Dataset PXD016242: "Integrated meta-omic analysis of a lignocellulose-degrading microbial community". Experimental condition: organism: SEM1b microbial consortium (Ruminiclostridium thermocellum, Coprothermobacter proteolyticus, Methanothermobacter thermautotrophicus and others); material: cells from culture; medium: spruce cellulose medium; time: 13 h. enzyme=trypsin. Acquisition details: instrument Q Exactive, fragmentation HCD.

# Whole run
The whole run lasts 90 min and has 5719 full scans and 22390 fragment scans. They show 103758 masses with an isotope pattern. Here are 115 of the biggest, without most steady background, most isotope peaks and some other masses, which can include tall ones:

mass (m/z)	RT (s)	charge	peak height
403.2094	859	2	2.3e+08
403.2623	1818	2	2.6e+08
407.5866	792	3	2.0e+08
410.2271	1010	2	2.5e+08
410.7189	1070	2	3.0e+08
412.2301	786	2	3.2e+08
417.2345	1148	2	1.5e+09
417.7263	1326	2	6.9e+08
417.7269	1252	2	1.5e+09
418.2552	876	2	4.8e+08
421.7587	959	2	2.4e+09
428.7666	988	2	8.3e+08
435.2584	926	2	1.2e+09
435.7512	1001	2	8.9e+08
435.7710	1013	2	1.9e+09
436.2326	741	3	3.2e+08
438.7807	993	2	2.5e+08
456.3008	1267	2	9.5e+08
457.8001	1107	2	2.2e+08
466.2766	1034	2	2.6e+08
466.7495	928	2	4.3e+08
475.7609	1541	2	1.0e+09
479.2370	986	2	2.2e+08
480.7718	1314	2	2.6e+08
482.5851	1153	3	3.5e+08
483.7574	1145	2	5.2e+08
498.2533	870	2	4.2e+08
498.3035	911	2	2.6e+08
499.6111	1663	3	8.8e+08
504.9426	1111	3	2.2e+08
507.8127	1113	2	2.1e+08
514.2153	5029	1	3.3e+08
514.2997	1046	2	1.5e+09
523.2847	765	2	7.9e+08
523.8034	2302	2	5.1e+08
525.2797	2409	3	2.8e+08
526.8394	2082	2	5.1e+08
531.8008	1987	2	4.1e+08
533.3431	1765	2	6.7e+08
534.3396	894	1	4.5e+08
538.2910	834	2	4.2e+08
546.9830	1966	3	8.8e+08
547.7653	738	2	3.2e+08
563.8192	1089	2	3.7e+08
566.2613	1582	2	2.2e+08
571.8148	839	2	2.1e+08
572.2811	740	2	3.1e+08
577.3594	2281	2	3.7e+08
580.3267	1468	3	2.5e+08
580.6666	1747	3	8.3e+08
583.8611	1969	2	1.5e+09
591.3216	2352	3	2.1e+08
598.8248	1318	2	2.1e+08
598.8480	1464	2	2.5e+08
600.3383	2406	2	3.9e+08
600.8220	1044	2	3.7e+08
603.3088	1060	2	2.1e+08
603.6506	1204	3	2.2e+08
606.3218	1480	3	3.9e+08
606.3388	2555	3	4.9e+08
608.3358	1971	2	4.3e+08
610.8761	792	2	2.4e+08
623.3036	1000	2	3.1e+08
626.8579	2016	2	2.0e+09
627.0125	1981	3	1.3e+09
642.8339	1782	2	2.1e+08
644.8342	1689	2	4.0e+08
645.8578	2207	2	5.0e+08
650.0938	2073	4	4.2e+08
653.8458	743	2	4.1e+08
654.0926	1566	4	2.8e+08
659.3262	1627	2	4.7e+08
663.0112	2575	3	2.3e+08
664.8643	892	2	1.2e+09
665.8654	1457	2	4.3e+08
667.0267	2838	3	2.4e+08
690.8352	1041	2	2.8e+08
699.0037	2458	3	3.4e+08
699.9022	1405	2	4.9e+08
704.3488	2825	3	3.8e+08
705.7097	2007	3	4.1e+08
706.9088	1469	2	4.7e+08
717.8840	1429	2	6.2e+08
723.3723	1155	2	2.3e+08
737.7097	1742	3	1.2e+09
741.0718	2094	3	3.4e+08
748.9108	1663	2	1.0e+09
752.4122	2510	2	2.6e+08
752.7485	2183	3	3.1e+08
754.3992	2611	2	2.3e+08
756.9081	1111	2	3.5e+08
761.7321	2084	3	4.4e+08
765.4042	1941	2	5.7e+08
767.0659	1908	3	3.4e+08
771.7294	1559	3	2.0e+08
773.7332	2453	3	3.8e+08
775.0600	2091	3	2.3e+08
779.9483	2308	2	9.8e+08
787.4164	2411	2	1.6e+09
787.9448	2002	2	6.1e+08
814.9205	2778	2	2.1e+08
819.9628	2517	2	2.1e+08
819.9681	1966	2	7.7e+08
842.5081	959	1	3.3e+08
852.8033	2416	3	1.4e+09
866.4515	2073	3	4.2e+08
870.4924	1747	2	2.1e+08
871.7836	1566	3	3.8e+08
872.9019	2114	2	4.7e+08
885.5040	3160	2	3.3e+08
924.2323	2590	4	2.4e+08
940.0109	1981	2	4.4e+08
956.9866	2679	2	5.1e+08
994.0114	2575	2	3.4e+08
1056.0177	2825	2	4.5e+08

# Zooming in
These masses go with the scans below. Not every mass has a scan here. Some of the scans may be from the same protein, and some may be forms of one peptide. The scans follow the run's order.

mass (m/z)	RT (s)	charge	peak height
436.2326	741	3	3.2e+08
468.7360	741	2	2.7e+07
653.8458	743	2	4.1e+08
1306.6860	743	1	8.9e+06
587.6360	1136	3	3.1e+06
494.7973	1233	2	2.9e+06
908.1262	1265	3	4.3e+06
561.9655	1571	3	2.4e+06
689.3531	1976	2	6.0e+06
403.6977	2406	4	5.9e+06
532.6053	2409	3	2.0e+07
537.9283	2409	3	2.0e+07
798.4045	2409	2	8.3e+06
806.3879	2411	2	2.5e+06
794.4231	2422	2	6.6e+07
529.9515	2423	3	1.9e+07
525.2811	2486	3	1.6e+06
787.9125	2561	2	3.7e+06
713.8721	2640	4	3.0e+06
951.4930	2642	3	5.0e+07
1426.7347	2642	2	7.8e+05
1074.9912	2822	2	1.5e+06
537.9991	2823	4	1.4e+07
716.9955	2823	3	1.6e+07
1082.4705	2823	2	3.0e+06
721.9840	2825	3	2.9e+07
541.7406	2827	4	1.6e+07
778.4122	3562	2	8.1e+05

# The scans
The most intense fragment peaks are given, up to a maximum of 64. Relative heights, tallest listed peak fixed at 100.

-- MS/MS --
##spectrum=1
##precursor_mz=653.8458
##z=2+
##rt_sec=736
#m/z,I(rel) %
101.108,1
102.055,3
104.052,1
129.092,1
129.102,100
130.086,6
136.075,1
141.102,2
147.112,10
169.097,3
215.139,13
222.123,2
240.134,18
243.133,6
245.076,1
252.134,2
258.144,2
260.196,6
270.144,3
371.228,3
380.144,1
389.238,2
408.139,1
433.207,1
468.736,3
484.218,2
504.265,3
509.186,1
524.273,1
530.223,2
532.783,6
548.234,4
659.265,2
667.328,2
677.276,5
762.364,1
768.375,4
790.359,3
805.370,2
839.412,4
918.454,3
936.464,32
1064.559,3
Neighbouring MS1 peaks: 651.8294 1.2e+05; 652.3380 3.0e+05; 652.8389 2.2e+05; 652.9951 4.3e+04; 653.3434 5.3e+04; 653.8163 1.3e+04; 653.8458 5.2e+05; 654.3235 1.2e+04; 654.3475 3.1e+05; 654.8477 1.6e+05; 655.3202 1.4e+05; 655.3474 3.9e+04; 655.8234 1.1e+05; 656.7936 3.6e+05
What each peak is:
* 147.112 = y1 +K
* 260.196 = y2 +I
* 389.238 = y3 +E
* 504.265 = y4 +D
* 667.328 = y5 +Y
* 768.375 = y6 +T
* 839.412 = y7 +A
* 936.464 = y8 +P
* 468.736 = y8++
* 1064.559 = y9 +K
* 532.783 = y9++
* 243.133 = b2 +LE
* 371.228 = b3 +K
* 918.454 = b8
* 129.102 = y1-H2O
* 130.086 = y1-NH3
* 524.273 = y9-NH3++
* 215.139 = a2
* 252.134 = internal PAT-H2O
* 270.144 = internal PAT
* 380.144 = internal TYD
* 408.139 = internal YDE
* 433.207 = internal PATY
* 509.186 = internal TYDE
* 548.234 = internal PATYD
* 677.276 = internal PATYDE
* 101.108 = imm K
* 102.055 = imm E
* 136.075 = imm Y
Shortlist:
1. LEKPATYDEIK 0.99
Protein: Glyceraldehyde-3-phosphate dehydrogenase (Cthe_0137, A3DBP9, Acetivibrio thermocellus)

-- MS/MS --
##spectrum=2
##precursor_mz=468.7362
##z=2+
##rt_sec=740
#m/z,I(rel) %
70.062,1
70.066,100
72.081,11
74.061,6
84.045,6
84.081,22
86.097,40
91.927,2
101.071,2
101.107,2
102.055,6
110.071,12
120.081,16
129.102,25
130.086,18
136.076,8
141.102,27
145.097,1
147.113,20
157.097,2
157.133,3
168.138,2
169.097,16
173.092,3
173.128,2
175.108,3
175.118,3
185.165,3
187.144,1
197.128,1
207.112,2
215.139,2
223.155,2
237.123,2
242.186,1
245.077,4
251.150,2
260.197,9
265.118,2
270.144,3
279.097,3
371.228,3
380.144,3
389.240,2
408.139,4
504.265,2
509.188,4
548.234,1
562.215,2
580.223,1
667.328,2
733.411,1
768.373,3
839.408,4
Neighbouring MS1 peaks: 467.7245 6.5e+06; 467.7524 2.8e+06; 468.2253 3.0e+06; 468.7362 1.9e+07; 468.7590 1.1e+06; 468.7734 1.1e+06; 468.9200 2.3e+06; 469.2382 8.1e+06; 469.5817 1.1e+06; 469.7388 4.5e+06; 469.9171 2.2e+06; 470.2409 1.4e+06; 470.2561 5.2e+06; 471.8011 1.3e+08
Against scan 1, this peptide measures about 370.22 Da lighter. Recurring here: scan 1's y1, y2, y3, y4, y5, y6 and y7. Shifted by that mass: that scan's b8 to 548.234 (b5 here).
What each peak is:
* 147.113 = y1 +K
* 260.197 = y2 +I
* 389.240 = y3 +E
* 504.265 = y4 +D
* 667.328 = y5 +Y
* 768.373 = y6 +T
* 839.408 = y7 +A
* 169.097 = b2 +PA
* 270.144 = b3 +T
* 548.234 = b5 +YD
* 129.102 = y1-H2O
* 130.086 = y1-NH3
* 242.186 = y2-H2O
* 371.228 = y3-H2O
* 141.102 = a2
* 145.097 = internal AT-CO
* 173.092 = internal AT
* 237.123 = internal TY-CO
* 245.077 = internal DE
* 265.118 = internal TY
* 279.097 = internal YD
* 380.144 = internal TYD
* 408.139 = internal YDE
* 509.188 = internal TYDE
* 70.066 = imm P
* 74.061 = imm T
* 84.045 = imm E-H2O
* 84.081 = imm K-NH3
* 86.097 = imm L/I
* 101.107 = imm K
* 102.055 = imm E
* 136.076 = imm Y
Shortlist:
1. PATYDEIK 0.99
Protein: Glyceraldehyde-3-phosphate dehydrogenase (Cthe_0137, A3DBP9, Acetivibrio thermocellus)

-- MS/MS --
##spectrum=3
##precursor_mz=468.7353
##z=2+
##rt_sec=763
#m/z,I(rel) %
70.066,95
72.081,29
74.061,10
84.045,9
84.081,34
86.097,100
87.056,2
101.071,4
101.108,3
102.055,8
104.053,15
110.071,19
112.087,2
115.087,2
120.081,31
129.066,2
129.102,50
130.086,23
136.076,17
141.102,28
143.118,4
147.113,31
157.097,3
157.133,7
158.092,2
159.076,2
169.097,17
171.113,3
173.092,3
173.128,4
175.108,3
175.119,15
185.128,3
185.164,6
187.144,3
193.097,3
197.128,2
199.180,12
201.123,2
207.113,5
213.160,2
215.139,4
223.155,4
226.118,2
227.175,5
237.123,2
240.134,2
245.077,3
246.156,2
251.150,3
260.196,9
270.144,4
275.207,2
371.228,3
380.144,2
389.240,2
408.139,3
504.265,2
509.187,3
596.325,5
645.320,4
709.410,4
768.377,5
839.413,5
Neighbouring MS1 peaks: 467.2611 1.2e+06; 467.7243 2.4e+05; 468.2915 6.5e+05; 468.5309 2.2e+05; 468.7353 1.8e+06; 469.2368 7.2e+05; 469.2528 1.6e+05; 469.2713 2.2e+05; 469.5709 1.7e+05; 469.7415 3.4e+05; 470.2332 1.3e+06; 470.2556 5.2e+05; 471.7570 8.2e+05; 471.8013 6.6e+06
The same precursor as scan 2 and at about the same time. Shared peaks include that scan's b2, b3, y1, y2, y3, y4, y6 and y7.
What each peak is:
* 147.113 = y1 +K
* 260.196 = y2 +I
* 389.240 = y3 +E
* 504.265 = y4 +D
* 768.377 = y6 +TY
* 839.413 = y7 +A
* 169.097 = b2 +PA
* 270.144 = b3 +T
* 129.102 = y1-H2O
* 130.086 = y1-NH3
* 371.228 = y3-H2O
* 141.102 = a2
* 173.092 = internal AT
* 245.077 = internal DE
* 380.144 = internal TYD
* 408.139 = internal YDE
* 509.187 = internal TYDE
* 70.066 = imm P
* 74.061 = imm T
* 84.045 = imm E-H2O
* 84.081 = imm K-NH3
* 86.097 = imm L/I
* 101.108 = imm K
* 102.055 = imm E
* 136.076 = imm Y
Shortlist:
1. PATYDEIK 0.99
Protein: Glyceraldehyde-3-phosphate dehydrogenase (Cthe_0137, A3DBP9, Acetivibrio thermocellus)

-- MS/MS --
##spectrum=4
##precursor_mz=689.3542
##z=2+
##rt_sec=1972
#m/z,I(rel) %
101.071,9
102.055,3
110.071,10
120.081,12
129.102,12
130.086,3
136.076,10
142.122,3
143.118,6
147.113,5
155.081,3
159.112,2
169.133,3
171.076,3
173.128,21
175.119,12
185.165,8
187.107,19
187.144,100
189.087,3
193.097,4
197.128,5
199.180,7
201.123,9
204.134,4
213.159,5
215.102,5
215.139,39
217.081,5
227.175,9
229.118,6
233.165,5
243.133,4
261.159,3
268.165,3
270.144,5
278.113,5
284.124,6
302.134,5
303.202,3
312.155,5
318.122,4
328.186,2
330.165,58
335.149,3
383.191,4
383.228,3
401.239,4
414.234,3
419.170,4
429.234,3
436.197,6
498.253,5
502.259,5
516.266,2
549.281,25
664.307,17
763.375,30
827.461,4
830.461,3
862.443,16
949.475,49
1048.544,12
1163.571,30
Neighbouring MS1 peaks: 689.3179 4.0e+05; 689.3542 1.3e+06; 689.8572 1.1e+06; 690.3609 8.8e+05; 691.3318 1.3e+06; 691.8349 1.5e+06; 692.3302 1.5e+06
What each peak is:
* 175.119 = y1 +R
* 335.149 = y2 +C(cam)
* 436.197 = y3 +T
* 549.281 = y4 +L
* 664.307 = y5 +D
* 763.375 = y6 +V
* 862.443 = y7 +V
* 949.475 = y8 +S
* 1048.544 = y9 +V
* 1163.571 = y10 +D
* 215.139 = b2 +TL
* 330.165 = b3 +D
* 429.234 = b4 +V
* 516.266 = b5 +S
* 318.122 = y2-NH3
* 419.170 = y3-NH3
* 197.128 = b2-H2O
* 312.155 = b3-H2O
* 498.253 = b5-H2O
* 187.144 = a2
* 401.239 = a4
* 159.112 = internal VS-CO
* 187.107 = internal VS
* 201.123 = internal LD-CO
* 215.102 = internal DV
* 229.118 = internal LD
* 284.124 = internal DVS-H2O
* 302.134 = internal DVS
* 328.186 = internal LDV
Shortlist:
1. TLDVSVVDLTC(cam)R 0.99
Protein: Glyceraldehyde-3-phosphate dehydrogenase (Cthe_0137, A3DBP9, Acetivibrio thermocellus)

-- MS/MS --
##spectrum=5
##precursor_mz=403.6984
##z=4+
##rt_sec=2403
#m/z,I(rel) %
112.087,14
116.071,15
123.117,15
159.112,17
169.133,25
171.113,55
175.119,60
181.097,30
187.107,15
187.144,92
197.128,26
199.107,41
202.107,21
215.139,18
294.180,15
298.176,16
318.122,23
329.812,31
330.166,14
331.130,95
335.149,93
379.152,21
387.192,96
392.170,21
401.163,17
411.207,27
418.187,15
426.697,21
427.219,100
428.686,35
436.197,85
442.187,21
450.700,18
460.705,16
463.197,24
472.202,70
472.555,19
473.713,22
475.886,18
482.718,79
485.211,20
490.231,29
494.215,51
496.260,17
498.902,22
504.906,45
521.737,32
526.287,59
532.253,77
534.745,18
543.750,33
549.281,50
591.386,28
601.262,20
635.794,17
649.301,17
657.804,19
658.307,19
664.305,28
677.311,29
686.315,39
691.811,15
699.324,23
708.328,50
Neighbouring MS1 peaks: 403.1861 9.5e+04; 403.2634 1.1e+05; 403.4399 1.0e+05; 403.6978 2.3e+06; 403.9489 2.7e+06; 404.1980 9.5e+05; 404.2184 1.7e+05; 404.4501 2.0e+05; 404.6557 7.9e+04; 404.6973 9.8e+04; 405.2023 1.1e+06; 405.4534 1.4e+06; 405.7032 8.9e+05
Relative to scan 4, the neutral mass is about 234.07 Da heavier. Recurring here: that scan's y1, y2, y3 and y4.
What each peak is:
* 175.119 = y1 +R
* 335.149 = y2 +C(cam)
* 436.197 = y3 +T
* 549.281 = y4 +L
* 401.163 = y6++ +VD(ca)
* 450.700 = y7++ +V
* 494.215 = y8++ +S
* 543.750 = y9++ +V
* 601.262 = y10++ +D
* 657.804 = y11++ +L
* 708.328 = y12++ +T
* 197.128 = b2 +VP
* 298.176 = b3 +T
* 526.287 = b5 +LD
* 318.122 = y2-NH3
* 418.187 = y3-H2O
* 532.253 = y4-NH3
* 442.187 = y7-NH3++
* 485.211 = y8-H2O++
* 534.745 = y9-H2O++
* 699.324 = y12-H2O++
* 169.133 = a2
* 330.166 = internal TLD
* 427.219 = internal PTLD
* 112.087 = imm R-NH3
* 658.307 = y11++ iso1
Shortlist:
1. VPTLDVSVVDLTC(cam)R with a calcium ion in place of two protons (+37.947 Da); the site is not settled 0.90
Protein: Glyceraldehyde-3-phosphate dehydrogenase (Cthe_0137, A3DBP9, Acetivibrio thermocellus)

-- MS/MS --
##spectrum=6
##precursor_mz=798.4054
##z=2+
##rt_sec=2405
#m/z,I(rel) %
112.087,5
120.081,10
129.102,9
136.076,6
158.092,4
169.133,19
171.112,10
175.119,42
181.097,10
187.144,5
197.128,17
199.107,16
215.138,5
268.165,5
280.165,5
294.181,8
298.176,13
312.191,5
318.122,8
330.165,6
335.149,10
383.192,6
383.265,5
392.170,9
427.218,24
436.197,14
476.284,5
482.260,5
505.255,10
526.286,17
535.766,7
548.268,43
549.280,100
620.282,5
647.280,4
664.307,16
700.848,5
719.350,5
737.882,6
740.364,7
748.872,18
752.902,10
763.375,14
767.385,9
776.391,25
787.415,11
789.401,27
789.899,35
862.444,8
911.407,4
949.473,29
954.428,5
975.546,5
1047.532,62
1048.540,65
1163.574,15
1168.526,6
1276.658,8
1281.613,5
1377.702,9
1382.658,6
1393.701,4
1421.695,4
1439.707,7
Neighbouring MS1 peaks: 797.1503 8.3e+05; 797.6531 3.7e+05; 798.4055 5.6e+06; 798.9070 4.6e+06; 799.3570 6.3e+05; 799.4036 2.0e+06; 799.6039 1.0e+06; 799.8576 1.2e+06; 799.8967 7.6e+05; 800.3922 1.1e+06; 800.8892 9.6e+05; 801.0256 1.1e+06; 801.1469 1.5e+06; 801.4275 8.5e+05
Against scan 5, the neutral mass is about 15.97 Da lighter. Recurring here: that scan's b2, b3, y1, y2, y3 and y4.
What each peak is:
* 175.119 = y1 +R
* 335.149 = y2 +C(cam)
* 436.197 = y3 +T
* 549.280 = y4 +L
* 664.307 = y5 +D
* 763.375 = y6 +V
* 862.444 = y7 +V
* 949.473 = y8 +S
* 1048.540 = y9 +V
* 748.872 = y13++
* 197.128 = b2 +VP
* 298.176 = b3 +T
* 548.268 = b5 +LD(na)
* 1047.532 = b10
* 1421.695 = b13 +LTC(cam)
* 158.092 = y1-NH3
* 318.122 = y2-NH3
* 647.280 = y5-NH3
* 1168.526 = y10-NH3
* 1281.613 = y11-NH3
* 1382.658 = y12-NH3
* 740.364 = y13-NH3++
* 280.165 = b3-H2O
* 169.133 = a2
* 1393.701 = a13
* 789.401 = precursor-H2O++
* 789.899 = precursor-NH3++
* 171.112 = internal PT-CO
* 181.097 = internal PT-H2O
* 187.144 = internal TL-CO
* 199.107 = internal PT
* 215.138 = internal TL
* 294.181 = internal PTL-H2O
* 312.191 = internal PTL
* 330.165 = internal DLT
* 112.087 = imm R-NH3
Shortlist:
1. VPTLDVSVVDLTC(cam)R, carrying a sodium ion in place of a proton (+21.982 Da) at an undetermined site 0.90
Protein: Glyceraldehyde-3-phosphate dehydrogenase (Cthe_0137, A3DBP9, Acetivibrio thermocellus)

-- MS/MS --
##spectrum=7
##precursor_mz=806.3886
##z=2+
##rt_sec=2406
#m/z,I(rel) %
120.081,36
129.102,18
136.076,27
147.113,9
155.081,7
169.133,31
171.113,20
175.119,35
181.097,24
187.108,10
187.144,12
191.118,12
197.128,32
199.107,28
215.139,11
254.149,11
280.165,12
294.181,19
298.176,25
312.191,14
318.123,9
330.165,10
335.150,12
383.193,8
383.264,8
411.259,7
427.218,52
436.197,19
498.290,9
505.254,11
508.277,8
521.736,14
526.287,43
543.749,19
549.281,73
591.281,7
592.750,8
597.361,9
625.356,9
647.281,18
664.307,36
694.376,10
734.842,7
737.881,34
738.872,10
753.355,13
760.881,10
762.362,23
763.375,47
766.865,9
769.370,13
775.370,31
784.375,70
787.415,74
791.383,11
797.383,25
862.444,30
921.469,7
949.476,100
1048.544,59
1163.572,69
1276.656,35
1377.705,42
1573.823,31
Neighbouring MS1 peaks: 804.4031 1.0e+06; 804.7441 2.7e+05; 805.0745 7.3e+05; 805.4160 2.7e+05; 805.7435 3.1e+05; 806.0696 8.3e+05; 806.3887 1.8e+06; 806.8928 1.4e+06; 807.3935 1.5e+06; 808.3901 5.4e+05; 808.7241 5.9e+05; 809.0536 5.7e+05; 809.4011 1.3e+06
Same neutral mass as scan 5, in a different charge state and at about the same time. A modification may sit on another residue here, which would move the fragments between the two sites. The peaks in common include that scan's b2, b3, y1, y2, y3 and y4.
What each peak is:
* 175.119 = y1 +R
* 335.150 = y2 +C(cam)
* 436.197 = y3 +T
* 549.281 = y4 +L
* 664.307 = y5 +D
* 763.375 = y6 +V
* 862.444 = y7 +V
* 949.476 = y8 +S
* 1048.544 = y9 +V
* 197.128 = b2 +VP
* 298.176 = b3 +T
* 411.259 = b4 +L
* 318.123 = y2-NH3
* 647.281 = y5-NH3
* 592.750 = y10-NH3++
* 280.165 = b3-H2O
* 169.133 = a2
* 383.264 = a4
* 797.383 = precursor-H2O++
* 294.181 = internal PTL-H2O
* 312.191 = internal PTL
* 330.165 = internal DLT
Shortlist:
1. VPTLDVSVVDLTC(cam)R with a calcium ion in place of two protons (+37.947 Da) (unlocalised) 0.90
Protein: Glyceraldehyde-3-phosphate dehydrogenase (Cthe_0137, A3DBP9, Acetivibrio thermocellus)

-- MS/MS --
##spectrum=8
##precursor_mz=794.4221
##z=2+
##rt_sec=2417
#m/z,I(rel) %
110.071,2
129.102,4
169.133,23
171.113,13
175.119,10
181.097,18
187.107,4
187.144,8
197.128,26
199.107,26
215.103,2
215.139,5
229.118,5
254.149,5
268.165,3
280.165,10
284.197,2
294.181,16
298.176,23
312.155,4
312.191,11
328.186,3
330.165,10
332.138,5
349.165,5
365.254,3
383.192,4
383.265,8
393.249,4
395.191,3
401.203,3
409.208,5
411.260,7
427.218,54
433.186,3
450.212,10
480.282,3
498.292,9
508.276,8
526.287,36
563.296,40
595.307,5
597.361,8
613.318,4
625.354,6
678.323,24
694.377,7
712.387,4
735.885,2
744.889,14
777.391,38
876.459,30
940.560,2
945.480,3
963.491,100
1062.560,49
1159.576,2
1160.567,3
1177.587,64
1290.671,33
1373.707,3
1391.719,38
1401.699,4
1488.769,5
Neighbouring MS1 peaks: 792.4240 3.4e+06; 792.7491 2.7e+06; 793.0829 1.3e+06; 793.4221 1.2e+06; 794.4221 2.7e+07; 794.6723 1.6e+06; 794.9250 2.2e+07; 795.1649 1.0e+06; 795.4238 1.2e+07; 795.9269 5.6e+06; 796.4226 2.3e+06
Relative to scan 6, the neutral mass is about 7.97 Da lighter. The peaks in common include that scan's b2, b3 and y1. Moved by the same mass, divided by the ion's charge: that scan's y13++ to 744.889.
What each peak is:
* 175.119 = y1 +R
* 349.165 = y2 +C(pam)
* 450.212 = y3 +T
* 563.296 = y4 +L
* 678.323 = y5 +D
* 777.391 = y6 +V
* 876.459 = y7 +V
* 963.491 = y8 +S
* 1062.560 = y9 +V
* 1177.587 = y10 +D
* 1290.671 = y11 +L
* 1391.719 = y12 +T
* 1488.769 = y13 +P
* 744.889 = y13++
* 197.128 = b2 +VP
* 298.176 = b3 +T
* 411.260 = b4 +L
* 526.287 = b5 +D
* 625.354 = b6 +V
* 712.387 = b7 +S
* 332.138 = y2-NH3
* 433.186 = y3-NH3
* 945.480 = y8-H2O
* 1159.576 = y10-H2O
* 1160.567 = y10-NH3
* 1373.707 = y12-H2O
* 735.885 = y13-H2O++
* 280.165 = b3-H2O
* 393.249 = b4-H2O
* 508.276 = b5-H2O
* 694.377 = b7-H2O
* 169.133 = a2
* 383.265 = a4
* 498.292 = a5
* 597.361 = a6
* 171.113 = internal PT-CO
* 181.097 = internal PT-H2O
* 187.107 = internal VS
* 187.144 = internal TL-CO
* 199.107 = internal PT
* 215.103 = internal DV
* 215.139 = internal TL
* 229.118 = internal LD
* 294.181 = internal PTL-H2O
* 312.155 = internal TLD-H2O
* 312.191 = internal PTL
* 328.186 = internal LDV
* 330.165 = internal TLD
* 401.203 = internal DVSV
* 427.218 = internal PTLD
* 613.318 = internal PTLDVS
Shortlist:
1. VPTLDVSVVDLTC(pam)R 0.90
Protein: Glyceraldehyde-3-phosphate dehydrogenase (Cthe_0137, A3DBP9, Acetivibrio thermocellus)

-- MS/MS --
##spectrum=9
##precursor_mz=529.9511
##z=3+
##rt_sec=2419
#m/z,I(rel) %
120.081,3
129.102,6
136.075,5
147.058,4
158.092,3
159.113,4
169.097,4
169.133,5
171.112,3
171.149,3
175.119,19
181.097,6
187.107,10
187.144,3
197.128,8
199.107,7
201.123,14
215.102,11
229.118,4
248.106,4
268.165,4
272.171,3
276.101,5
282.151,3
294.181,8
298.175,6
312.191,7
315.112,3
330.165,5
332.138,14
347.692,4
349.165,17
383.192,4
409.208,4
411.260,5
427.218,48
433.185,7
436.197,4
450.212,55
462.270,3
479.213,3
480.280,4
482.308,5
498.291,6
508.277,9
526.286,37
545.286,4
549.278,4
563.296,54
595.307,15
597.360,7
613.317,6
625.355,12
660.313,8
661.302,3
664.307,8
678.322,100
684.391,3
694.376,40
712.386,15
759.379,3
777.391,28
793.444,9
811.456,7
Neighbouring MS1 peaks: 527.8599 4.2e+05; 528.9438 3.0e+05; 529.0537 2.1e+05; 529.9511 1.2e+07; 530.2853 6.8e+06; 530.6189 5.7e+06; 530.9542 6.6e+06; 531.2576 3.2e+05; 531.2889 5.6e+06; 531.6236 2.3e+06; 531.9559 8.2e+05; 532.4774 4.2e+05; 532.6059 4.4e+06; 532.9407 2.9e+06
The same neutral mass as scan 8, at another charge and at about the same time. The peaks in common include that scan's b6, b7, y1, y2, y3, y4, y5 and y6.
What each peak is:
* 175.119 = y1 +R
* 349.165 = y2 +C(pam)
* 450.212 = y3 +T
* 563.296 = y4 +L
* 282.151 = y4++
* 678.322 = y5 +D
* 777.391 = y6 +V
* 197.128 = b2 +VP
* 298.175 = b3 +T
* 411.260 = b4 +L
* 526.286 = b5 +D
* 625.355 = b6 +V
* 712.386 = b7 +S
* 811.456 = b8 +V
* 158.092 = y1-NH3
* 332.138 = y2-NH3
* 433.185 = y3-NH3
* 545.286 = y4-H2O
* 660.313 = y5-H2O
* 661.302 = y5-NH3
* 759.379 = y6-H2O
* 508.277 = b5-H2O
* 694.376 = b7-H2O
* 793.444 = b8-H2O
* 169.133 = a2
* 498.291 = a5
* 597.360 = a6
* 684.391 = a7
* 159.113 = internal VS-CO
* 169.097 = internal VS-H2O
* 171.112 = internal PT-CO
* 181.097 = internal PT-H2O
* 187.107 = internal VS
* 199.107 = internal PT
* 201.123 = internal LD-CO
* 215.102 = internal DV
* 229.118 = internal LD
* 248.106 = internal TC(pam)-CO
* 276.101 = internal TC(pam)
* 294.181 = internal PTL-H2O
* 312.191 = internal PTL
* 330.165 = internal TLD
* 427.218 = internal PTLD
* 613.317 = internal PTLDVS
Shortlist:
1. VPTLDVSVVDLTC(pam)R 0.90
Protein: Glyceraldehyde-3-phosphate dehydrogenase (Cthe_0137, A3DBP9, Acetivibrio thermocellus)

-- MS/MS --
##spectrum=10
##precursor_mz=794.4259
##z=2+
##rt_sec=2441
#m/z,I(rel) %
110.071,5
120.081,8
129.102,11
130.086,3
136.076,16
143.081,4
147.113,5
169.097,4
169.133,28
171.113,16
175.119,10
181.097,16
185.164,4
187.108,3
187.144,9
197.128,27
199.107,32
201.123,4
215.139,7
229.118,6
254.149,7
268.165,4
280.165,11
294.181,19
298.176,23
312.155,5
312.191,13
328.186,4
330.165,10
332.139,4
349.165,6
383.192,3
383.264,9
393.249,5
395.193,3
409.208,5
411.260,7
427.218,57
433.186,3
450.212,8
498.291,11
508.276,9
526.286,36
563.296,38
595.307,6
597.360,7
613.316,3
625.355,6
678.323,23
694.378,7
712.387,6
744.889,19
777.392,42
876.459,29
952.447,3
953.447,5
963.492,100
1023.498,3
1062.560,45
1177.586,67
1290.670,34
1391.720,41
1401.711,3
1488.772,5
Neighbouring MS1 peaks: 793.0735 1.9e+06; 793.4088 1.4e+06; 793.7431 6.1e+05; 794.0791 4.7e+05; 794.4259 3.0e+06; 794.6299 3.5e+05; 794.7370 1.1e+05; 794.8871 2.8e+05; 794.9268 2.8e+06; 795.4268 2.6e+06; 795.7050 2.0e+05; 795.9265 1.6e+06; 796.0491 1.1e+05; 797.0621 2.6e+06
The same neutral mass as scan 9, in a different charge state and at about the same time. Recurring here: that scan's b6, b7, y1, y2, y3, y4, y5 and y6.
What each peak is:
* 175.119 = y1 +R
* 349.165 = y2 +C(pam)
* 450.212 = y3 +T
* 563.296 = y4 +L
* 678.323 = y5 +D
* 777.392 = y6 +V
* 876.459 = y7 +V
* 963.492 = y8 +S
* 1062.560 = y9 +V
* 1177.586 = y10 +D
* 1290.670 = y11 +L
* 1391.720 = y12 +T
* 1488.772 = y13 +P
* 744.889 = y13++
* 197.128 = b2 +VP
* 298.176 = b3 +T
* 411.260 = b4 +L
* 526.286 = b5 +D
* 625.355 = b6 +V
* 712.387 = b7 +S
* 332.139 = y2-NH3
* 433.186 = y3-NH3
* 280.165 = b3-H2O
* 393.249 = b4-H2O
* 508.276 = b5-H2O
* 694.378 = b7-H2O
* 169.133 = a2
* 383.264 = a4
* 498.291 = a5
* 597.360 = a6
* 169.097 = internal VS-H2O
* 171.113 = internal PT-CO
* 181.097 = internal PT-H2O
* 187.108 = internal VS
* 187.144 = internal TL-CO
* 199.107 = internal PT
* 201.123 = internal LD-CO
* 215.139 = internal TL
* 229.118 = internal LD
* 294.181 = internal PTL-H2O
* 312.155 = internal TLD-H2O
* 312.191 = internal PTL
* 328.186 = internal LDV
* 330.165 = internal TLD
* 427.218 = internal PTLD
* 613.316 = internal PTLDVS
Shortlist:
1. VPTLDVSVVDLTC(pam)R 0.90
Protein: Glyceraldehyde-3-phosphate dehydrogenase (Cthe_0137, A3DBP9, Acetivibrio thermocellus)

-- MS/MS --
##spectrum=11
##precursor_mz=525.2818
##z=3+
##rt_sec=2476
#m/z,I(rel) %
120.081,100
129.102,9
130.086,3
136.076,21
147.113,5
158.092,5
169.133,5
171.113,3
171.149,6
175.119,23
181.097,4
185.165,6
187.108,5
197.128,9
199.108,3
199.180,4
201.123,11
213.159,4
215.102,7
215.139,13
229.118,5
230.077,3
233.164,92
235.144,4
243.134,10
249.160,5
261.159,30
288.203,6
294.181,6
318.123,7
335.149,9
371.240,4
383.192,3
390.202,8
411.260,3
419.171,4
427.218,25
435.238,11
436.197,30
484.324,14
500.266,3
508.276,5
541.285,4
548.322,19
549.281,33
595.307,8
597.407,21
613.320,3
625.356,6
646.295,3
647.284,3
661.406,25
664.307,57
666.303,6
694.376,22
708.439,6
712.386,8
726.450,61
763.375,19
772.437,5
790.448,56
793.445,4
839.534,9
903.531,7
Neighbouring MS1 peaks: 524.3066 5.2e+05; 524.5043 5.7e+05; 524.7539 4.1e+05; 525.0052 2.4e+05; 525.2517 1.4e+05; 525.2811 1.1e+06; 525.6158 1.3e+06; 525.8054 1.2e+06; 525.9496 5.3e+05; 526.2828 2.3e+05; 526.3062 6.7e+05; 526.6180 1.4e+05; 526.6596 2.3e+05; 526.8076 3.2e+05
Compared with scan 8, the neutral mass is about 14.01 Da lighter. Shared peaks include that scan's b2, b4, b6, b7 and y1. Shifted by that mass: scan 8's y2 to 335.149, y3 to 436.197, y4 to 549.281, y5 to 664.307, y6 to 763.375.
What each peak is:
* 175.119 = y1 +R
* 335.149 = y2 +C(cam)
* 436.197 = y3 +T
* 549.281 = y4 +L
* 664.307 = y5 +D
* 763.375 = y6 +V
* 197.128 = b2 +VP
* 411.260 = b4 +TL
* 625.356 = b6 +DV
* 712.386 = b7 +S
* 158.092 = y1-NH3
* 318.123 = y2-NH3
* 419.171 = y3-NH3
* 646.295 = y5-H2O
* 647.284 = y5-NH3
* 508.276 = b5-H2O
* 694.376 = b7-H2O
* 793.445 = b8-H2O
* 169.133 = a2
* 427.218 = internal PTLD
* 613.320 = internal PTLDVS
Shortlist:
1. VPTLDVSVVDLTC(cam)R 0.99
Protein: Glyceraldehyde-3-phosphate dehydrogenase (Cthe_0137, A3DBP9, Acetivibrio thermocellus)

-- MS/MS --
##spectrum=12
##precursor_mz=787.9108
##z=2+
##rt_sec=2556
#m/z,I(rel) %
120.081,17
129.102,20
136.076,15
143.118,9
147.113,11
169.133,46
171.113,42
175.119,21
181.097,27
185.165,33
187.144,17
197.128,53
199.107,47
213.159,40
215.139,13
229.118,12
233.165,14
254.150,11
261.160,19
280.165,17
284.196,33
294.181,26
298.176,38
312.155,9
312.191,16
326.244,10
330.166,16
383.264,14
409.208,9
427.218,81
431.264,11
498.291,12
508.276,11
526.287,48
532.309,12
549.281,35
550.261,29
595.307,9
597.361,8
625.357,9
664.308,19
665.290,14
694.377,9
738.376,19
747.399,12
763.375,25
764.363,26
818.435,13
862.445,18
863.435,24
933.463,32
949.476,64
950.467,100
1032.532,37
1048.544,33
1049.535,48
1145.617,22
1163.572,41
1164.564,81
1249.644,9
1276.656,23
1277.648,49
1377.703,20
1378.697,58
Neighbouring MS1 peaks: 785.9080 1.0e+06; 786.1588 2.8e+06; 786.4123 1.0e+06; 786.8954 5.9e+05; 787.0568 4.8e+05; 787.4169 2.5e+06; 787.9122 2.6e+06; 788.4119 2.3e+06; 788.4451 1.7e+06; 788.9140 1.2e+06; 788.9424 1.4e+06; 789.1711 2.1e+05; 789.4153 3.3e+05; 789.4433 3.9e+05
What each peak is: no ion series assigned
Shortlist: unidentified

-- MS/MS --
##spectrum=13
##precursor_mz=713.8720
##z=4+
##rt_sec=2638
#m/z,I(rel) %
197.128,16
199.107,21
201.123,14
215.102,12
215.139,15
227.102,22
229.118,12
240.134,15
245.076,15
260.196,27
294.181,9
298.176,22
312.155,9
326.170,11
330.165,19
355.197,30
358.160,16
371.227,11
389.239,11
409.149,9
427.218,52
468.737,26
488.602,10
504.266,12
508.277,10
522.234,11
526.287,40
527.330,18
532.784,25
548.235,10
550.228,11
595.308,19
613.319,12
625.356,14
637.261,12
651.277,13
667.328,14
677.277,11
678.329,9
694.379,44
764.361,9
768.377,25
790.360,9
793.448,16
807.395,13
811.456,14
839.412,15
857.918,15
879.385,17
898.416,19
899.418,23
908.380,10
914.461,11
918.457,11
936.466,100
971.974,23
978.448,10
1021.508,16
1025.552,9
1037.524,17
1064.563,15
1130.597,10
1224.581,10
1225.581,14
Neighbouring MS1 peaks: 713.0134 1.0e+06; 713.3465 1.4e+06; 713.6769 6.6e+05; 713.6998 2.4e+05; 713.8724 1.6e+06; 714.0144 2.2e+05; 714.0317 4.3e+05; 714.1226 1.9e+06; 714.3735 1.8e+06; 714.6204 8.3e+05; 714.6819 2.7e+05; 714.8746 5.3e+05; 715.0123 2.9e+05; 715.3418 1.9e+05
Relative to scan 1, this peptide measures about 1545.78 Da heavier. The peaks in common include that scan's y4, y5, y6, y7, y8, y8++, y9 and y9++.
What each peak is:
* 260.196 = y2 +IK
* 389.239 = y3 +E
* 504.266 = y4 +D
* 667.328 = y5 +Y
* 768.377 = y6 +T
* 839.412 = y7 +A
* 936.466 = y8 +P
* 468.737 = y8++
* 1064.563 = y9 +K
* 532.784 = y9++
* 807.395 = y13++
* 857.918 = y14++ +T
* 914.461 = y15++ +L
* 971.974 = y16++ +D
* 1021.508 = y17++ +V
* 197.128 = b2 +VP
* 298.176 = b3 +T
* 526.287 = b5 +LD
* 625.356 = b6 +V
* 811.456 = b8 +SV
* 1025.552 = b10 +VD
* 371.227 = y3-H2O
* 508.277 = b5-H2O
* 694.379 = b7-H2O
* 793.448 = b8-H2O
* 199.107 = internal PT
* 201.123 = internal LD-CO
* 215.102 = internal DV
* 215.139 = internal TL
* 229.118 = internal LD
* 245.076 = internal DE
* 312.155 = internal TLD-H2O
* 330.165 = internal TLD
* 355.197 = internal EKP
* 358.160 = internal DEI
* 409.149 = internal TC(triox)R
* 427.218 = internal PTLD
* 522.234 = internal LTC(triox)R
* 527.330 = internal RLEK
* 548.235 = internal PATYD
* 550.228 = internal C(triox)RLE
* 613.319 = internal PTLDVS
* 677.277 = internal PATYDE
Shortlist:
1. VPTLDVSVVDLTC(triox)RLEKPATYDEIK 0.85
Protein: Glyceraldehyde-3-phosphate dehydrogenase (Cthe_0137, A3DBP9, Acetivibrio thermocellus)

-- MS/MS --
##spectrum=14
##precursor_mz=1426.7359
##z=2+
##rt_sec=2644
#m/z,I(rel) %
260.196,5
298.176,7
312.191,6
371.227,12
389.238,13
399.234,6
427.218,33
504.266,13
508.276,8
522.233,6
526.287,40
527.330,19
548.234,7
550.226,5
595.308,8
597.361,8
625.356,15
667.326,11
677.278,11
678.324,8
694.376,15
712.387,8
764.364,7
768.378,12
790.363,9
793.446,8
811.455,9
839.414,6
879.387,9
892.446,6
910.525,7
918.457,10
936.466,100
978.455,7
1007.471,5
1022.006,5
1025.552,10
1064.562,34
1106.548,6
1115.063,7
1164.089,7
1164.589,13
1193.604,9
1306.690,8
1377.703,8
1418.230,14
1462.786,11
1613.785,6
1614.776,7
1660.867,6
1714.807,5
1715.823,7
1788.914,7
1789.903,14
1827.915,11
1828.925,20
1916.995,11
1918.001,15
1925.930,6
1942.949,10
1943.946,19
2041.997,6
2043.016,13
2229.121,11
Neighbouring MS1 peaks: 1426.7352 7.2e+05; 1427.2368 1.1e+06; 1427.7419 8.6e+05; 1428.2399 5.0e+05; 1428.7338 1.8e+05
Same neutral mass as scan 13, in a different charge state and at about the same time. The peaks in common include that scan's y2, y3, y4, y5, y6, y7, y8 and y9.
What each peak is:
* 260.196 = y2 +IK
* 389.238 = y3 +E
* 504.266 = y4 +D
* 667.326 = y5 +Y
* 768.378 = y6 +T
* 839.414 = y7 +A
* 936.466 = y8 +P
* 1064.562 = y9 +K
* 1193.604 = y10 +E
* 1306.690 = y11 +L
* 1462.786 = y12 +R
* 1613.785 = y13 +C(triox)
* 1827.915 = y15 +LT
* 1942.949 = y16 +D
* 2041.997 = y17 +V
* 1164.089 = y20++ +VSV
* 298.176 = b3 +VPT
* 526.287 = b5 +LD
* 625.356 = b6 +V
* 712.387 = b7 +S
* 811.455 = b8 +V
* 910.525 = b9 +V
* 1025.552 = b10 +D
* 1788.914 = b16
* 1916.995 = b17 +K
* 371.227 = y3-H2O
* 918.457 = y8-H2O
* 1925.930 = y16-NH3
* 508.276 = b5-H2O
* 694.376 = b7-H2O
* 793.446 = b8-H2O
* 597.361 = a6
* 1418.230 = precursor-NH3++
* 312.191 = internal PTL
* 399.234 = internal RLE
* 427.218 = internal PTLD
* 522.233 = internal LTC(triox)R
* 527.330 = internal RLEK
* 548.234 = internal PATYD
* 550.226 = internal C(triox)RLE
* 677.278 = internal PATYDE
* 1164.589 = y20++ iso1
* 1614.776 = y13 iso1
* 1789.903 = b16 iso1
* 1828.925 = y15 iso1
* 1918.001 = b17 iso1
* 1943.946 = y16 iso1
* 2043.016 = y17 iso1
Shortlist:
1. VPTLDVSVVDLTC(triox)RLEKPATYDEIK 0.90
Protein: Glyceraldehyde-3-phosphate dehydrogenase (Cthe_0137, A3DBP9, Acetivibrio thermocellus)

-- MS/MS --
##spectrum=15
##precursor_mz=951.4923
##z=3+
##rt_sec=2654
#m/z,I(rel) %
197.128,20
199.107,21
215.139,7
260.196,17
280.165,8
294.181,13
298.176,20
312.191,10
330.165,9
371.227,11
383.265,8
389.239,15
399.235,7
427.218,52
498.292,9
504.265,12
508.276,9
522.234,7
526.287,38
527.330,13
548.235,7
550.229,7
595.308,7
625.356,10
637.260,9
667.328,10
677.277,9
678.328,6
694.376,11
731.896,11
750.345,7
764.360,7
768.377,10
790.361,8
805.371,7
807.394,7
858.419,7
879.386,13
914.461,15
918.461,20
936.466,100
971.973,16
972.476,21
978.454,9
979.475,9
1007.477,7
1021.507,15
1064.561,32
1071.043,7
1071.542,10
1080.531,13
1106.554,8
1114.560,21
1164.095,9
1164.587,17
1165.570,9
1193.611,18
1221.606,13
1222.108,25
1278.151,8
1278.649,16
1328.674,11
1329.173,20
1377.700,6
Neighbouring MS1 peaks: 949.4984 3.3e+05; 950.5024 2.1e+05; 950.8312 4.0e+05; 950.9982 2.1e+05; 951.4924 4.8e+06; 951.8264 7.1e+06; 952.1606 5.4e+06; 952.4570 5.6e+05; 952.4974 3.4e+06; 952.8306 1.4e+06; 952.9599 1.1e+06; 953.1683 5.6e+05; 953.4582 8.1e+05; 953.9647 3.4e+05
Same neutral mass as scan 14, in a different charge state and at about the same time. Recurring here: that scan's y3, y4, y5, y6, y8, y9, y10 and y20++.
What each peak is:
* 260.196 = y2 +IK
* 389.239 = y3 +E
* 504.265 = y4 +D
* 667.328 = y5 +Y
* 768.377 = y6 +T
* 936.466 = y8 +PA
* 1064.561 = y9 +K
* 1193.611 = y10 +E
* 731.896 = y12++ +RL
* 807.394 = y13++ +C(triox)
* 914.461 = y15++ +LT
* 971.973 = y16++ +D
* 1021.507 = y17++ +V
* 1071.043 = y18++ +V
* 1114.560 = y19++ +S
* 1164.095 = y20++ +V
* 1221.606 = y21++ +D
* 1278.151 = y22++ +L
* 1328.674 = y23++ +T
* 197.128 = b2 +VP
* 298.176 = b3 +T
* 526.287 = b5 +LD
* 625.356 = b6 +V
* 371.227 = y3-H2O
* 918.461 = y8-H2O
* 280.165 = b3-H2O
* 508.276 = b5-H2O
* 694.376 = b7-H2O
* 498.292 = a5
* 199.107 = internal PT
* 215.139 = internal TL
* 294.181 = internal PTL-H2O
* 312.191 = internal PTL
* 330.165 = internal TLD
* 399.235 = internal RLE
* 427.218 = internal PTLD
* 522.234 = internal LTC(triox)R
* 527.330 = internal RLEK
* 548.235 = internal PATYD
* 550.229 = internal C(triox)RLE
* 677.277 = internal PATYDE
* 972.476 = y16++ iso1
* 1071.542 = y18++ iso1
* 1164.587 = y20++ iso1
* 1222.108 = y21++ iso1
* 1278.649 = y22++ iso1
* 1329.173 = y23++ iso1
Shortlist:
1. VPTLDVSVVDLTC(triox)RLEKPATYDEIK 0.90
Protein: Glyceraldehyde-3-phosphate dehydrogenase (Cthe_0137, A3DBP9, Acetivibrio thermocellus)

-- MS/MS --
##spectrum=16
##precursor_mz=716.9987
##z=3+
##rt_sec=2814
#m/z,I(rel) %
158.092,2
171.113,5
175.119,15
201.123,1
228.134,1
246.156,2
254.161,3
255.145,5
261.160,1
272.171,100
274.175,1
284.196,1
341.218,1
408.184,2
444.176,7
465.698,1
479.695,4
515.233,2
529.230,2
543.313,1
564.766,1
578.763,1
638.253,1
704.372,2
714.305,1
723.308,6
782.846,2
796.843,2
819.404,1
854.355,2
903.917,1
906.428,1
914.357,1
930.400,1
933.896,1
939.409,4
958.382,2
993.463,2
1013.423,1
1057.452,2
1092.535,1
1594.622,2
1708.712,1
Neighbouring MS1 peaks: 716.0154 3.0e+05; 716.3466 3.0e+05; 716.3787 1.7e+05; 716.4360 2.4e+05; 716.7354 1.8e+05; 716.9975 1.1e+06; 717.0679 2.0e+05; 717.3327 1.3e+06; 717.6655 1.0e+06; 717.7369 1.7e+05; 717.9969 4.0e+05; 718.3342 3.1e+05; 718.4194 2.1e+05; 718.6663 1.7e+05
What each peak is:
* 175.119 = y1 +R
* 272.171 = y2 +P
* 704.372 = y6
* 819.404 = y7 +D
* 906.428 = y8 +S
* 993.463 = y9 +S
* 1092.535 = y10 +V
* 171.113 = b2 +GI
* 284.196 = b3 +L
* 341.218 = b4 +G
* 958.382 = b9
* 1057.452 = b10 +V
* 158.092 = y1-NH3
* 254.161 = y2-H2O
* 255.145 = y2-NH3
* 261.160 = internal FI
Shortlist:
1. GILGYTEDAVVSSDFIGDPR + a calcium ion in place of two protons (+37.947 Da) (site open) 0.90
Protein: Glyceraldehyde-3-phosphate dehydrogenase (Cthe_0137, A3DBP9, Acetivibrio thermocellus)

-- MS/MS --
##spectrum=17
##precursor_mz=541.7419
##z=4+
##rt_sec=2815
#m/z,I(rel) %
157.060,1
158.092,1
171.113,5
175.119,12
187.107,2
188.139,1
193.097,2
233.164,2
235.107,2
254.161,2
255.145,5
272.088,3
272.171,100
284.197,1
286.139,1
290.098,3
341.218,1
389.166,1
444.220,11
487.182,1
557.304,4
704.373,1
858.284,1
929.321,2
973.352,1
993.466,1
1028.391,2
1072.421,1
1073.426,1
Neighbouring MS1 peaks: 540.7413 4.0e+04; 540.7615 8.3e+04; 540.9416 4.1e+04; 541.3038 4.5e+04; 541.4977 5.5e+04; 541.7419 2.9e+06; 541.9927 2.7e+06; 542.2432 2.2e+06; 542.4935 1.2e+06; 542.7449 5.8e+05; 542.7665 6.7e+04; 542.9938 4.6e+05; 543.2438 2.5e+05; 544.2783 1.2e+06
Compared with scan 16, this peptide measures about 14.96 Da heavier. Recurring here: scan 16's b2, b3, b4, y1, y2, y6 and y9. Shifted by that mass: that scan's b9 to 973.352, b10 to 1072.421.
What each peak is:
* 175.119 = y1 +R
* 272.171 = y2 +P
* 444.220 = y4 +GD
* 557.304 = y5 +I
* 704.373 = y6 +F
* 993.466 = y9 +SSD
* 171.113 = b2 +GI
* 284.197 = b3 +L
* 341.218 = b4 +G
* 973.352 = b9
* 1072.421 = b10 +V
* 158.092 = y1-NH3
* 254.161 = y2-H2O
* 255.145 = y2-NH3
* 187.107 = internal VS
* 272.088 = internal SSD-H2O
* 286.139 = internal DAV
* 290.098 = internal SSD
* 389.166 = internal VSSD
* 1073.426 = b10 iso1
Shortlist:
1. GILGYTEDAVVSSDFIGDPR with an iron(III) ion in place of three protons (+52.911 Da) (unlocalised) 0.90
Protein: Glyceraldehyde-3-phosphate dehydrogenase (Cthe_0137, A3DBP9, Acetivibrio thermocellus)

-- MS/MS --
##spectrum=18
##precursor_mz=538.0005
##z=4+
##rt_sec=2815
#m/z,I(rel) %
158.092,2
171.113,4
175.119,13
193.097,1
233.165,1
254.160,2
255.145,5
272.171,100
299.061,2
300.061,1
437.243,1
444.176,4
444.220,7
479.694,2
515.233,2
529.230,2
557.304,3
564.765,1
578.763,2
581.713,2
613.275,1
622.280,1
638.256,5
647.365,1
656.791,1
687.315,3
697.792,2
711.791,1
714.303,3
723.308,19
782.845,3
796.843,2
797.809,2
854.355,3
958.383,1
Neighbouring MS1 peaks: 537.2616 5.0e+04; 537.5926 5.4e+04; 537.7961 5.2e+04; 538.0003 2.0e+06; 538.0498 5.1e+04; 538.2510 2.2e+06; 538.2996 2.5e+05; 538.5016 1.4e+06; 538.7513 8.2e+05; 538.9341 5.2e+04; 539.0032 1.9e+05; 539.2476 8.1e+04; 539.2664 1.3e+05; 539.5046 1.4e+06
What each peak is:
* 175.119 = y1 +R
* 272.171 = y2 +P
* 444.220 = y4 +GD
* 557.304 = y5 +I
* 171.113 = b2 +GI
* 958.383 = b9
* 158.092 = y1-NH3
* 254.160 = y2-H2O
* 255.145 = y2-NH3
Shortlist:
1. GILGYTEDAVVSSDFIGDPR and a calcium ion in place of two protons (+37.947 Da), position not fixed by the fragments 0.40
Protein: Glyceraldehyde-3-phosphate dehydrogenase (Cthe_0137, A3DBP9, Acetivibrio thermocellus), if the peptide is right

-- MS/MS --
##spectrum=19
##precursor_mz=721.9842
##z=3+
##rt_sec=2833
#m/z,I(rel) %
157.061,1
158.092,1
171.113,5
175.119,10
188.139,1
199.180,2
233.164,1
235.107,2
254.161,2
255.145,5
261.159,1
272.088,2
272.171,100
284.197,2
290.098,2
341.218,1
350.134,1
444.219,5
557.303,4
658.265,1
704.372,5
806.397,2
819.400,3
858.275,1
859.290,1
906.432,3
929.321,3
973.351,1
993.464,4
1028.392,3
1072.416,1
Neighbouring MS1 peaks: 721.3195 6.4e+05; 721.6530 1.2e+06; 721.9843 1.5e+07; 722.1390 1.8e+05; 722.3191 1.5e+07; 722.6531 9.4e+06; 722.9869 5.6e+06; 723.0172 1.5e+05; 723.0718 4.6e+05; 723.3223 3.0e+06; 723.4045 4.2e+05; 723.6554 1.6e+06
Same neutral mass as scan 17, at another charge and at about the same time. Recurring here: that scan's b9, b10, y1, y2, y4, y5, y6 and y9.
What each peak is:
* 175.119 = y1 +R
* 272.171 = y2 +P
* 444.219 = y4 +GD
* 557.303 = y5 +I
* 704.372 = y6 +F
* 819.400 = y7 +D
* 906.432 = y8 +S
* 993.464 = y9 +S
* 171.113 = b2 +GI
* 284.197 = b3 +L
* 341.218 = b4 +G
* 973.351 = b9
* 1072.416 = b10 +V
* 158.092 = y1-NH3
* 254.161 = y2-H2O
* 255.145 = y2-NH3
* 233.164 = internal FI-CO
* 261.159 = internal FI
* 272.088 = internal SSD-H2O
* 290.098 = internal SSD
* 350.134 = internal SDF
Shortlist:
1. GILGYTEDAVVSSDFIGDPR, carrying an iron(III) ion in place of three protons (+52.911 Da) at an undetermined site 0.90
Protein: Glyceraldehyde-3-phosphate dehydrogenase (Cthe_0137, A3DBP9, Acetivibrio thermocellus)

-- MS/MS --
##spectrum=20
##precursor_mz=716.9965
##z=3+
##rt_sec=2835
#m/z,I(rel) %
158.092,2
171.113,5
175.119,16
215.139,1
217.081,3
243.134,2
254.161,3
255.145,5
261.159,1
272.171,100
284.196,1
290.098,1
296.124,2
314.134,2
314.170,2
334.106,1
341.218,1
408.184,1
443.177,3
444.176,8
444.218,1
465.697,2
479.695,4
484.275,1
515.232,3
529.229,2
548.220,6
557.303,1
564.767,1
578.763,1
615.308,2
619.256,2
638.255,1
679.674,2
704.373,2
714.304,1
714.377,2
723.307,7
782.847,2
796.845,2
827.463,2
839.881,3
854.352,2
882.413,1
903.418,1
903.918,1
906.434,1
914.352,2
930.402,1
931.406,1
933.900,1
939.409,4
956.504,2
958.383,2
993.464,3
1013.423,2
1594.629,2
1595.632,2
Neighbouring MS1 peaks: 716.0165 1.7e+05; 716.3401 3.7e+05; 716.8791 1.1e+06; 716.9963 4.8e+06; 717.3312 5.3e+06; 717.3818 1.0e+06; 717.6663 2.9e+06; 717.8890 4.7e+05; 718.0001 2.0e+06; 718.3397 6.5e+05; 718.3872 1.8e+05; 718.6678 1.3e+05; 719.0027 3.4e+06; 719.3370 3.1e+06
The same precursor as scan 16 and at about the same time. The peaks in common include that scan's b3, b4, b9, y1, y2, y6, y8 and y9.
What each peak is:
* 175.119 = y1 +R
* 272.171 = y2 +P
* 444.218 = y4 +GD
* 557.303 = y5 +I
* 704.373 = y6 +F
* 906.434 = y8 +SD
* 993.464 = y9 +S
* 171.113 = b2 +GI
* 284.196 = b3 +L
* 341.218 = b4 +G
* 958.383 = b9
* 158.092 = y1-NH3
* 254.161 = y2-H2O
* 255.145 = y2-NH3
* 261.159 = internal FI
* 290.098 = internal SSD
Shortlist:
1. GILGYTEDAVVSSDFIGDPR with a calcium ion in place of two protons (+37.947 Da) (unlocalised) 0.90
Protein: Glyceraldehyde-3-phosphate dehydrogenase (Cthe_0137, A3DBP9, Acetivibrio thermocellus)

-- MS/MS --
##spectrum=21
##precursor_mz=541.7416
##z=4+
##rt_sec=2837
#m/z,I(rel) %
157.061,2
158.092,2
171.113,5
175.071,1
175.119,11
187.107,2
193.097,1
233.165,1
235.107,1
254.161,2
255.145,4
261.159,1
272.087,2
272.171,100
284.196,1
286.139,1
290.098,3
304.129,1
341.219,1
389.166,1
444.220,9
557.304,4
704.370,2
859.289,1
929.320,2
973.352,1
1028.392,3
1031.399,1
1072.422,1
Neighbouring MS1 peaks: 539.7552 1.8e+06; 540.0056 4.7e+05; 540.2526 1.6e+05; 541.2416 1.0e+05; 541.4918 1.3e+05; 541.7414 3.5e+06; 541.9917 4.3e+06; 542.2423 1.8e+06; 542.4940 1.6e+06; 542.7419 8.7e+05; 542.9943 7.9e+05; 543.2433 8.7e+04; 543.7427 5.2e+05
The same precursor as scan 17 and at about the same time. Recurring here: scan 17's b4, b9, b10, y1, y2, y4, y5 and y6.
What each peak is:
* 175.119 = y1 +R
* 272.171 = y2 +P
* 444.220 = y4 +GD
* 557.304 = y5 +I
* 704.370 = y6 +F
* 171.113 = b2 +GI
* 284.196 = b3 +L
* 341.219 = b4 +G
* 973.352 = b9
* 1072.422 = b10 +V
* 158.092 = y1-NH3
* 254.161 = y2-H2O
* 255.145 = y2-NH3
* 157.061 = internal SS-H2O
* 175.071 = internal SS
* 187.107 = internal VS
* 233.165 = internal FI-CO
* 261.159 = internal FI
* 272.087 = internal SSD-H2O
* 286.139 = internal DAV
* 290.098 = internal SSD
* 389.166 = internal VSSD
Shortlist:
1. GILGYTEDAVVSSDFIGDPR with an iron(III) ion in place of three protons (+52.911 Da); the site is not settled 0.90
Protein: Glyceraldehyde-3-phosphate dehydrogenase (Cthe_0137, A3DBP9, Acetivibrio thermocellus)

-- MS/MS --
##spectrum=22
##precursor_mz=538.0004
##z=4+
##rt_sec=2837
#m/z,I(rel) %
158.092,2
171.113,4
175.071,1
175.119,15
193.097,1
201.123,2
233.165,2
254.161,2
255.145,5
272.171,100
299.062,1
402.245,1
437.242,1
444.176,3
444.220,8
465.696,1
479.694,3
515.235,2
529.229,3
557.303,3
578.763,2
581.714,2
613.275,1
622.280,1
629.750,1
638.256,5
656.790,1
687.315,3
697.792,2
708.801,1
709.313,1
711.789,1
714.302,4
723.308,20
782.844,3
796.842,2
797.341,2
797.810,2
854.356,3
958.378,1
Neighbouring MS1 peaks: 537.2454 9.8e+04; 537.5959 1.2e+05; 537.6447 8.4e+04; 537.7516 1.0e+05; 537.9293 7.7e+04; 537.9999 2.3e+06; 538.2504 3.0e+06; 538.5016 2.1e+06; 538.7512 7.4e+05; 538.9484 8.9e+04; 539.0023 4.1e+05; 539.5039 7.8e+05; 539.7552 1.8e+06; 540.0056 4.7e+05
What each peak is:
* 175.119 = y1 +R
* 272.171 = y2 +P
* 444.220 = y4 +GD
* 557.303 = y5 +I
* 171.113 = b2 +GI
* 958.378 = b9
* 158.092 = y1-NH3
* 254.161 = y2-H2O
* 255.145 = y2-NH3
* 175.071 = internal SS
Shortlist:
1. GILGYTEDAVVSSDFIGDPR with a calcium ion in place of two protons (+37.947 Da) (unlocalised) 0.40
Protein: Glyceraldehyde-3-phosphate dehydrogenase (Cthe_0137, A3DBP9, Acetivibrio thermocellus), if the peptide is right

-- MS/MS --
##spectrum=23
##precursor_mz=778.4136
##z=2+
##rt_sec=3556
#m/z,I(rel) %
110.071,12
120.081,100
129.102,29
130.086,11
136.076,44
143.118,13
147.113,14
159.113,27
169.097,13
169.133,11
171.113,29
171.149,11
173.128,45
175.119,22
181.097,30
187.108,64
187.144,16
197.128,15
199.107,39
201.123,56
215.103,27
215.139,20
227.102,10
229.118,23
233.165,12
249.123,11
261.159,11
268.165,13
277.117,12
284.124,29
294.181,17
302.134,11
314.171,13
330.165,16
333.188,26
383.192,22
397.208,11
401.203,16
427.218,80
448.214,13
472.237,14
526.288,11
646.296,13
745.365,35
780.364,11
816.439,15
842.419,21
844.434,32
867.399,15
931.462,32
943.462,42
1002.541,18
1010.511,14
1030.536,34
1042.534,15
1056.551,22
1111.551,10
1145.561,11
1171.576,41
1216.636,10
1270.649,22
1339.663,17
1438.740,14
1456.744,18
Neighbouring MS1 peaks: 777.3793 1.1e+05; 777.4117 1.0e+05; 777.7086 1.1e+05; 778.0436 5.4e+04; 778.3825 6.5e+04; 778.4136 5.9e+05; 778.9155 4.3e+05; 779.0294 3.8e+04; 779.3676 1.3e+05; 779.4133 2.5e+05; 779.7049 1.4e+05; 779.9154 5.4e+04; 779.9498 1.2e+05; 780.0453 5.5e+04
Compared with scan 11, the neutral mass is about 18.01 Da lighter. Recurring here: that scan's b2 and y1. Moved by the same mass: scan 11's y5 to 646.296, y6 to 745.365.
What each peak is:
* 175.119 = y1 +R
* 646.296 = y5
* 745.365 = y6 +V
* 844.434 = y7 +V
* 931.462 = y8 +S
* 1030.536 = y9 +V
* 1145.561 = y10 +D
* 1456.744 = y13 +PTL
* 197.128 = b2 +VP
* 526.288 = b5 +TLD
* 1438.740 = y13-H2O
* 169.133 = a2
Shortlist:
1. VPTLDVSVVD(-h2o)LTC(cam)R 0.60
2. VPTLDVSVVDLT(-h2o)C(cam)R 0.30
These differ only in where the modification sits.
Protein: Glyceraldehyde-3-phosphate dehydrogenase (Cthe_0137, A3DBP9, Acetivibrio thermocellus)

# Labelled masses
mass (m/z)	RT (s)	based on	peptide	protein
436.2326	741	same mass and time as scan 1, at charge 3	LEKPATYDEIK	Glyceraldehyde-3-phosphate dehydrogenase (A3DBP9)
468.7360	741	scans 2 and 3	PATYDEIK	Glyceraldehyde-3-phosphate dehydrogenase (A3DBP9)
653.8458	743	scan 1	LEKPATYDEIK	Glyceraldehyde-3-phosphate dehydrogenase (A3DBP9)
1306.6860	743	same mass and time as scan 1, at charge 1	LEKPATYDEIK	Glyceraldehyde-3-phosphate dehydrogenase (A3DBP9)
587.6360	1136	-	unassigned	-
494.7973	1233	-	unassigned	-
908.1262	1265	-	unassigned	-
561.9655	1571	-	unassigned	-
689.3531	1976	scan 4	TLDVSVVDLTC(cam)R	Glyceraldehyde-3-phosphate dehydrogenase (A3DBP9)
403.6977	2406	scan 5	VPTLDVSVVDLTC(cam)R with a calcium ion in place of two protons (+37.947 Da); the site is not settled	Glyceraldehyde-3-phosphate dehydrogenase (A3DBP9)
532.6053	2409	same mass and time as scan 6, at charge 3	VPTLDVSVVDLTC(cam)R with a sodium ion in place of a proton (+21.982 Da); the site is not settled	Glyceraldehyde-3-phosphate dehydrogenase (A3DBP9)
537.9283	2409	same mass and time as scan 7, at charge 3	VPTLDVSVVDLTC(cam)R and a calcium ion in place of two protons (+37.947 Da), position not fixed by the fragments	Glyceraldehyde-3-phosphate dehydrogenase (A3DBP9)
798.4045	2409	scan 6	VPTLDVSVVDLTC(cam)R, carrying a sodium ion in place of a proton (+21.982 Da) at an undetermined site	Glyceraldehyde-3-phosphate dehydrogenase (A3DBP9)
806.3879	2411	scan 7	VPTLDVSVVDLTC(cam)R, carrying a calcium ion in place of two protons (+37.947 Da) at an undetermined site	Glyceraldehyde-3-phosphate dehydrogenase (A3DBP9)
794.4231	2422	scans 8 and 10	VPTLDVSVVDLTC(pam)R	Glyceraldehyde-3-phosphate dehydrogenase (A3DBP9)
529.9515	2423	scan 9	VPTLDVSVVDLTC(pam)R	Glyceraldehyde-3-phosphate dehydrogenase (A3DBP9)
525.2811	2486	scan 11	VPTLDVSVVDLTC(cam)R	Glyceraldehyde-3-phosphate dehydrogenase (A3DBP9)
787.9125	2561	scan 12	unassigned	-
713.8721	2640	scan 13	VPTLDVSVVDLTC(triox)RLEKPATYDEIK	Glyceraldehyde-3-phosphate dehydrogenase (A3DBP9)
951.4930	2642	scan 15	VPTLDVSVVDLTC(triox)RLEKPATYDEIK	Glyceraldehyde-3-phosphate dehydrogenase (A3DBP9)
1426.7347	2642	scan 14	VPTLDVSVVDLTC(triox)RLEKPATYDEIK	Glyceraldehyde-3-phosphate dehydrogenase (A3DBP9)
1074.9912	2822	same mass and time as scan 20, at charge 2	GILGYTEDAVVSSDFIGDPR + a calcium ion in place of two protons (+37.947 Da) (site open)	Glyceraldehyde-3-phosphate dehydrogenase (A3DBP9)
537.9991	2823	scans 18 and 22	GILGYTEDAVVSSDFIGDPR with a calcium ion in place of two protons (+37.947 Da) (unlocalised) (only a guess)	Glyceraldehyde-3-phosphate dehydrogenase (A3DBP9), if the peptide is right
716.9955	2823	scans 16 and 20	GILGYTEDAVVSSDFIGDPR with a calcium ion in place of two protons (+37.947 Da); the site is not settled	Glyceraldehyde-3-phosphate dehydrogenase (A3DBP9)
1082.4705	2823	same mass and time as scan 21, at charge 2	GILGYTEDAVVSSDFIGDPR with an iron(III) ion in place of three protons (+52.911 Da); the site is not settled	Glyceraldehyde-3-phosphate dehydrogenase (A3DBP9)
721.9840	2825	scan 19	GILGYTEDAVVSSDFIGDPR plus an iron(III) ion in place of three protons (+52.911 Da), site not determined	Glyceraldehyde-3-phosphate dehydrogenase (A3DBP9)
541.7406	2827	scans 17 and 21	GILGYTEDAVVSSDFIGDPR with an iron(III) ion in place of three protons (+52.911 Da); the site is not settled	Glyceraldehyde-3-phosphate dehydrogenase (A3DBP9)
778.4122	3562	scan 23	VPTLDVSVVD(-h2o)LTC(cam)R (site uncertain)	Glyceraldehyde-3-phosphate dehydrogenase (A3DBP9)

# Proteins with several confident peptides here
- Scans 1, 2, 3, 4, 5, 6, 7, 8, 9, 10, 11, 13, 14, 15, 16, 17, 19, 20, 21 and 23: 6 peptides of Glyceraldehyde-3-phosphate dehydrogenase (Cthe_0137, A3DBP9, Acetivibrio thermocellus). These scans cover residues 234-258 and 271-290 of its 336 residues. Scans 18 and 22 may belong here too.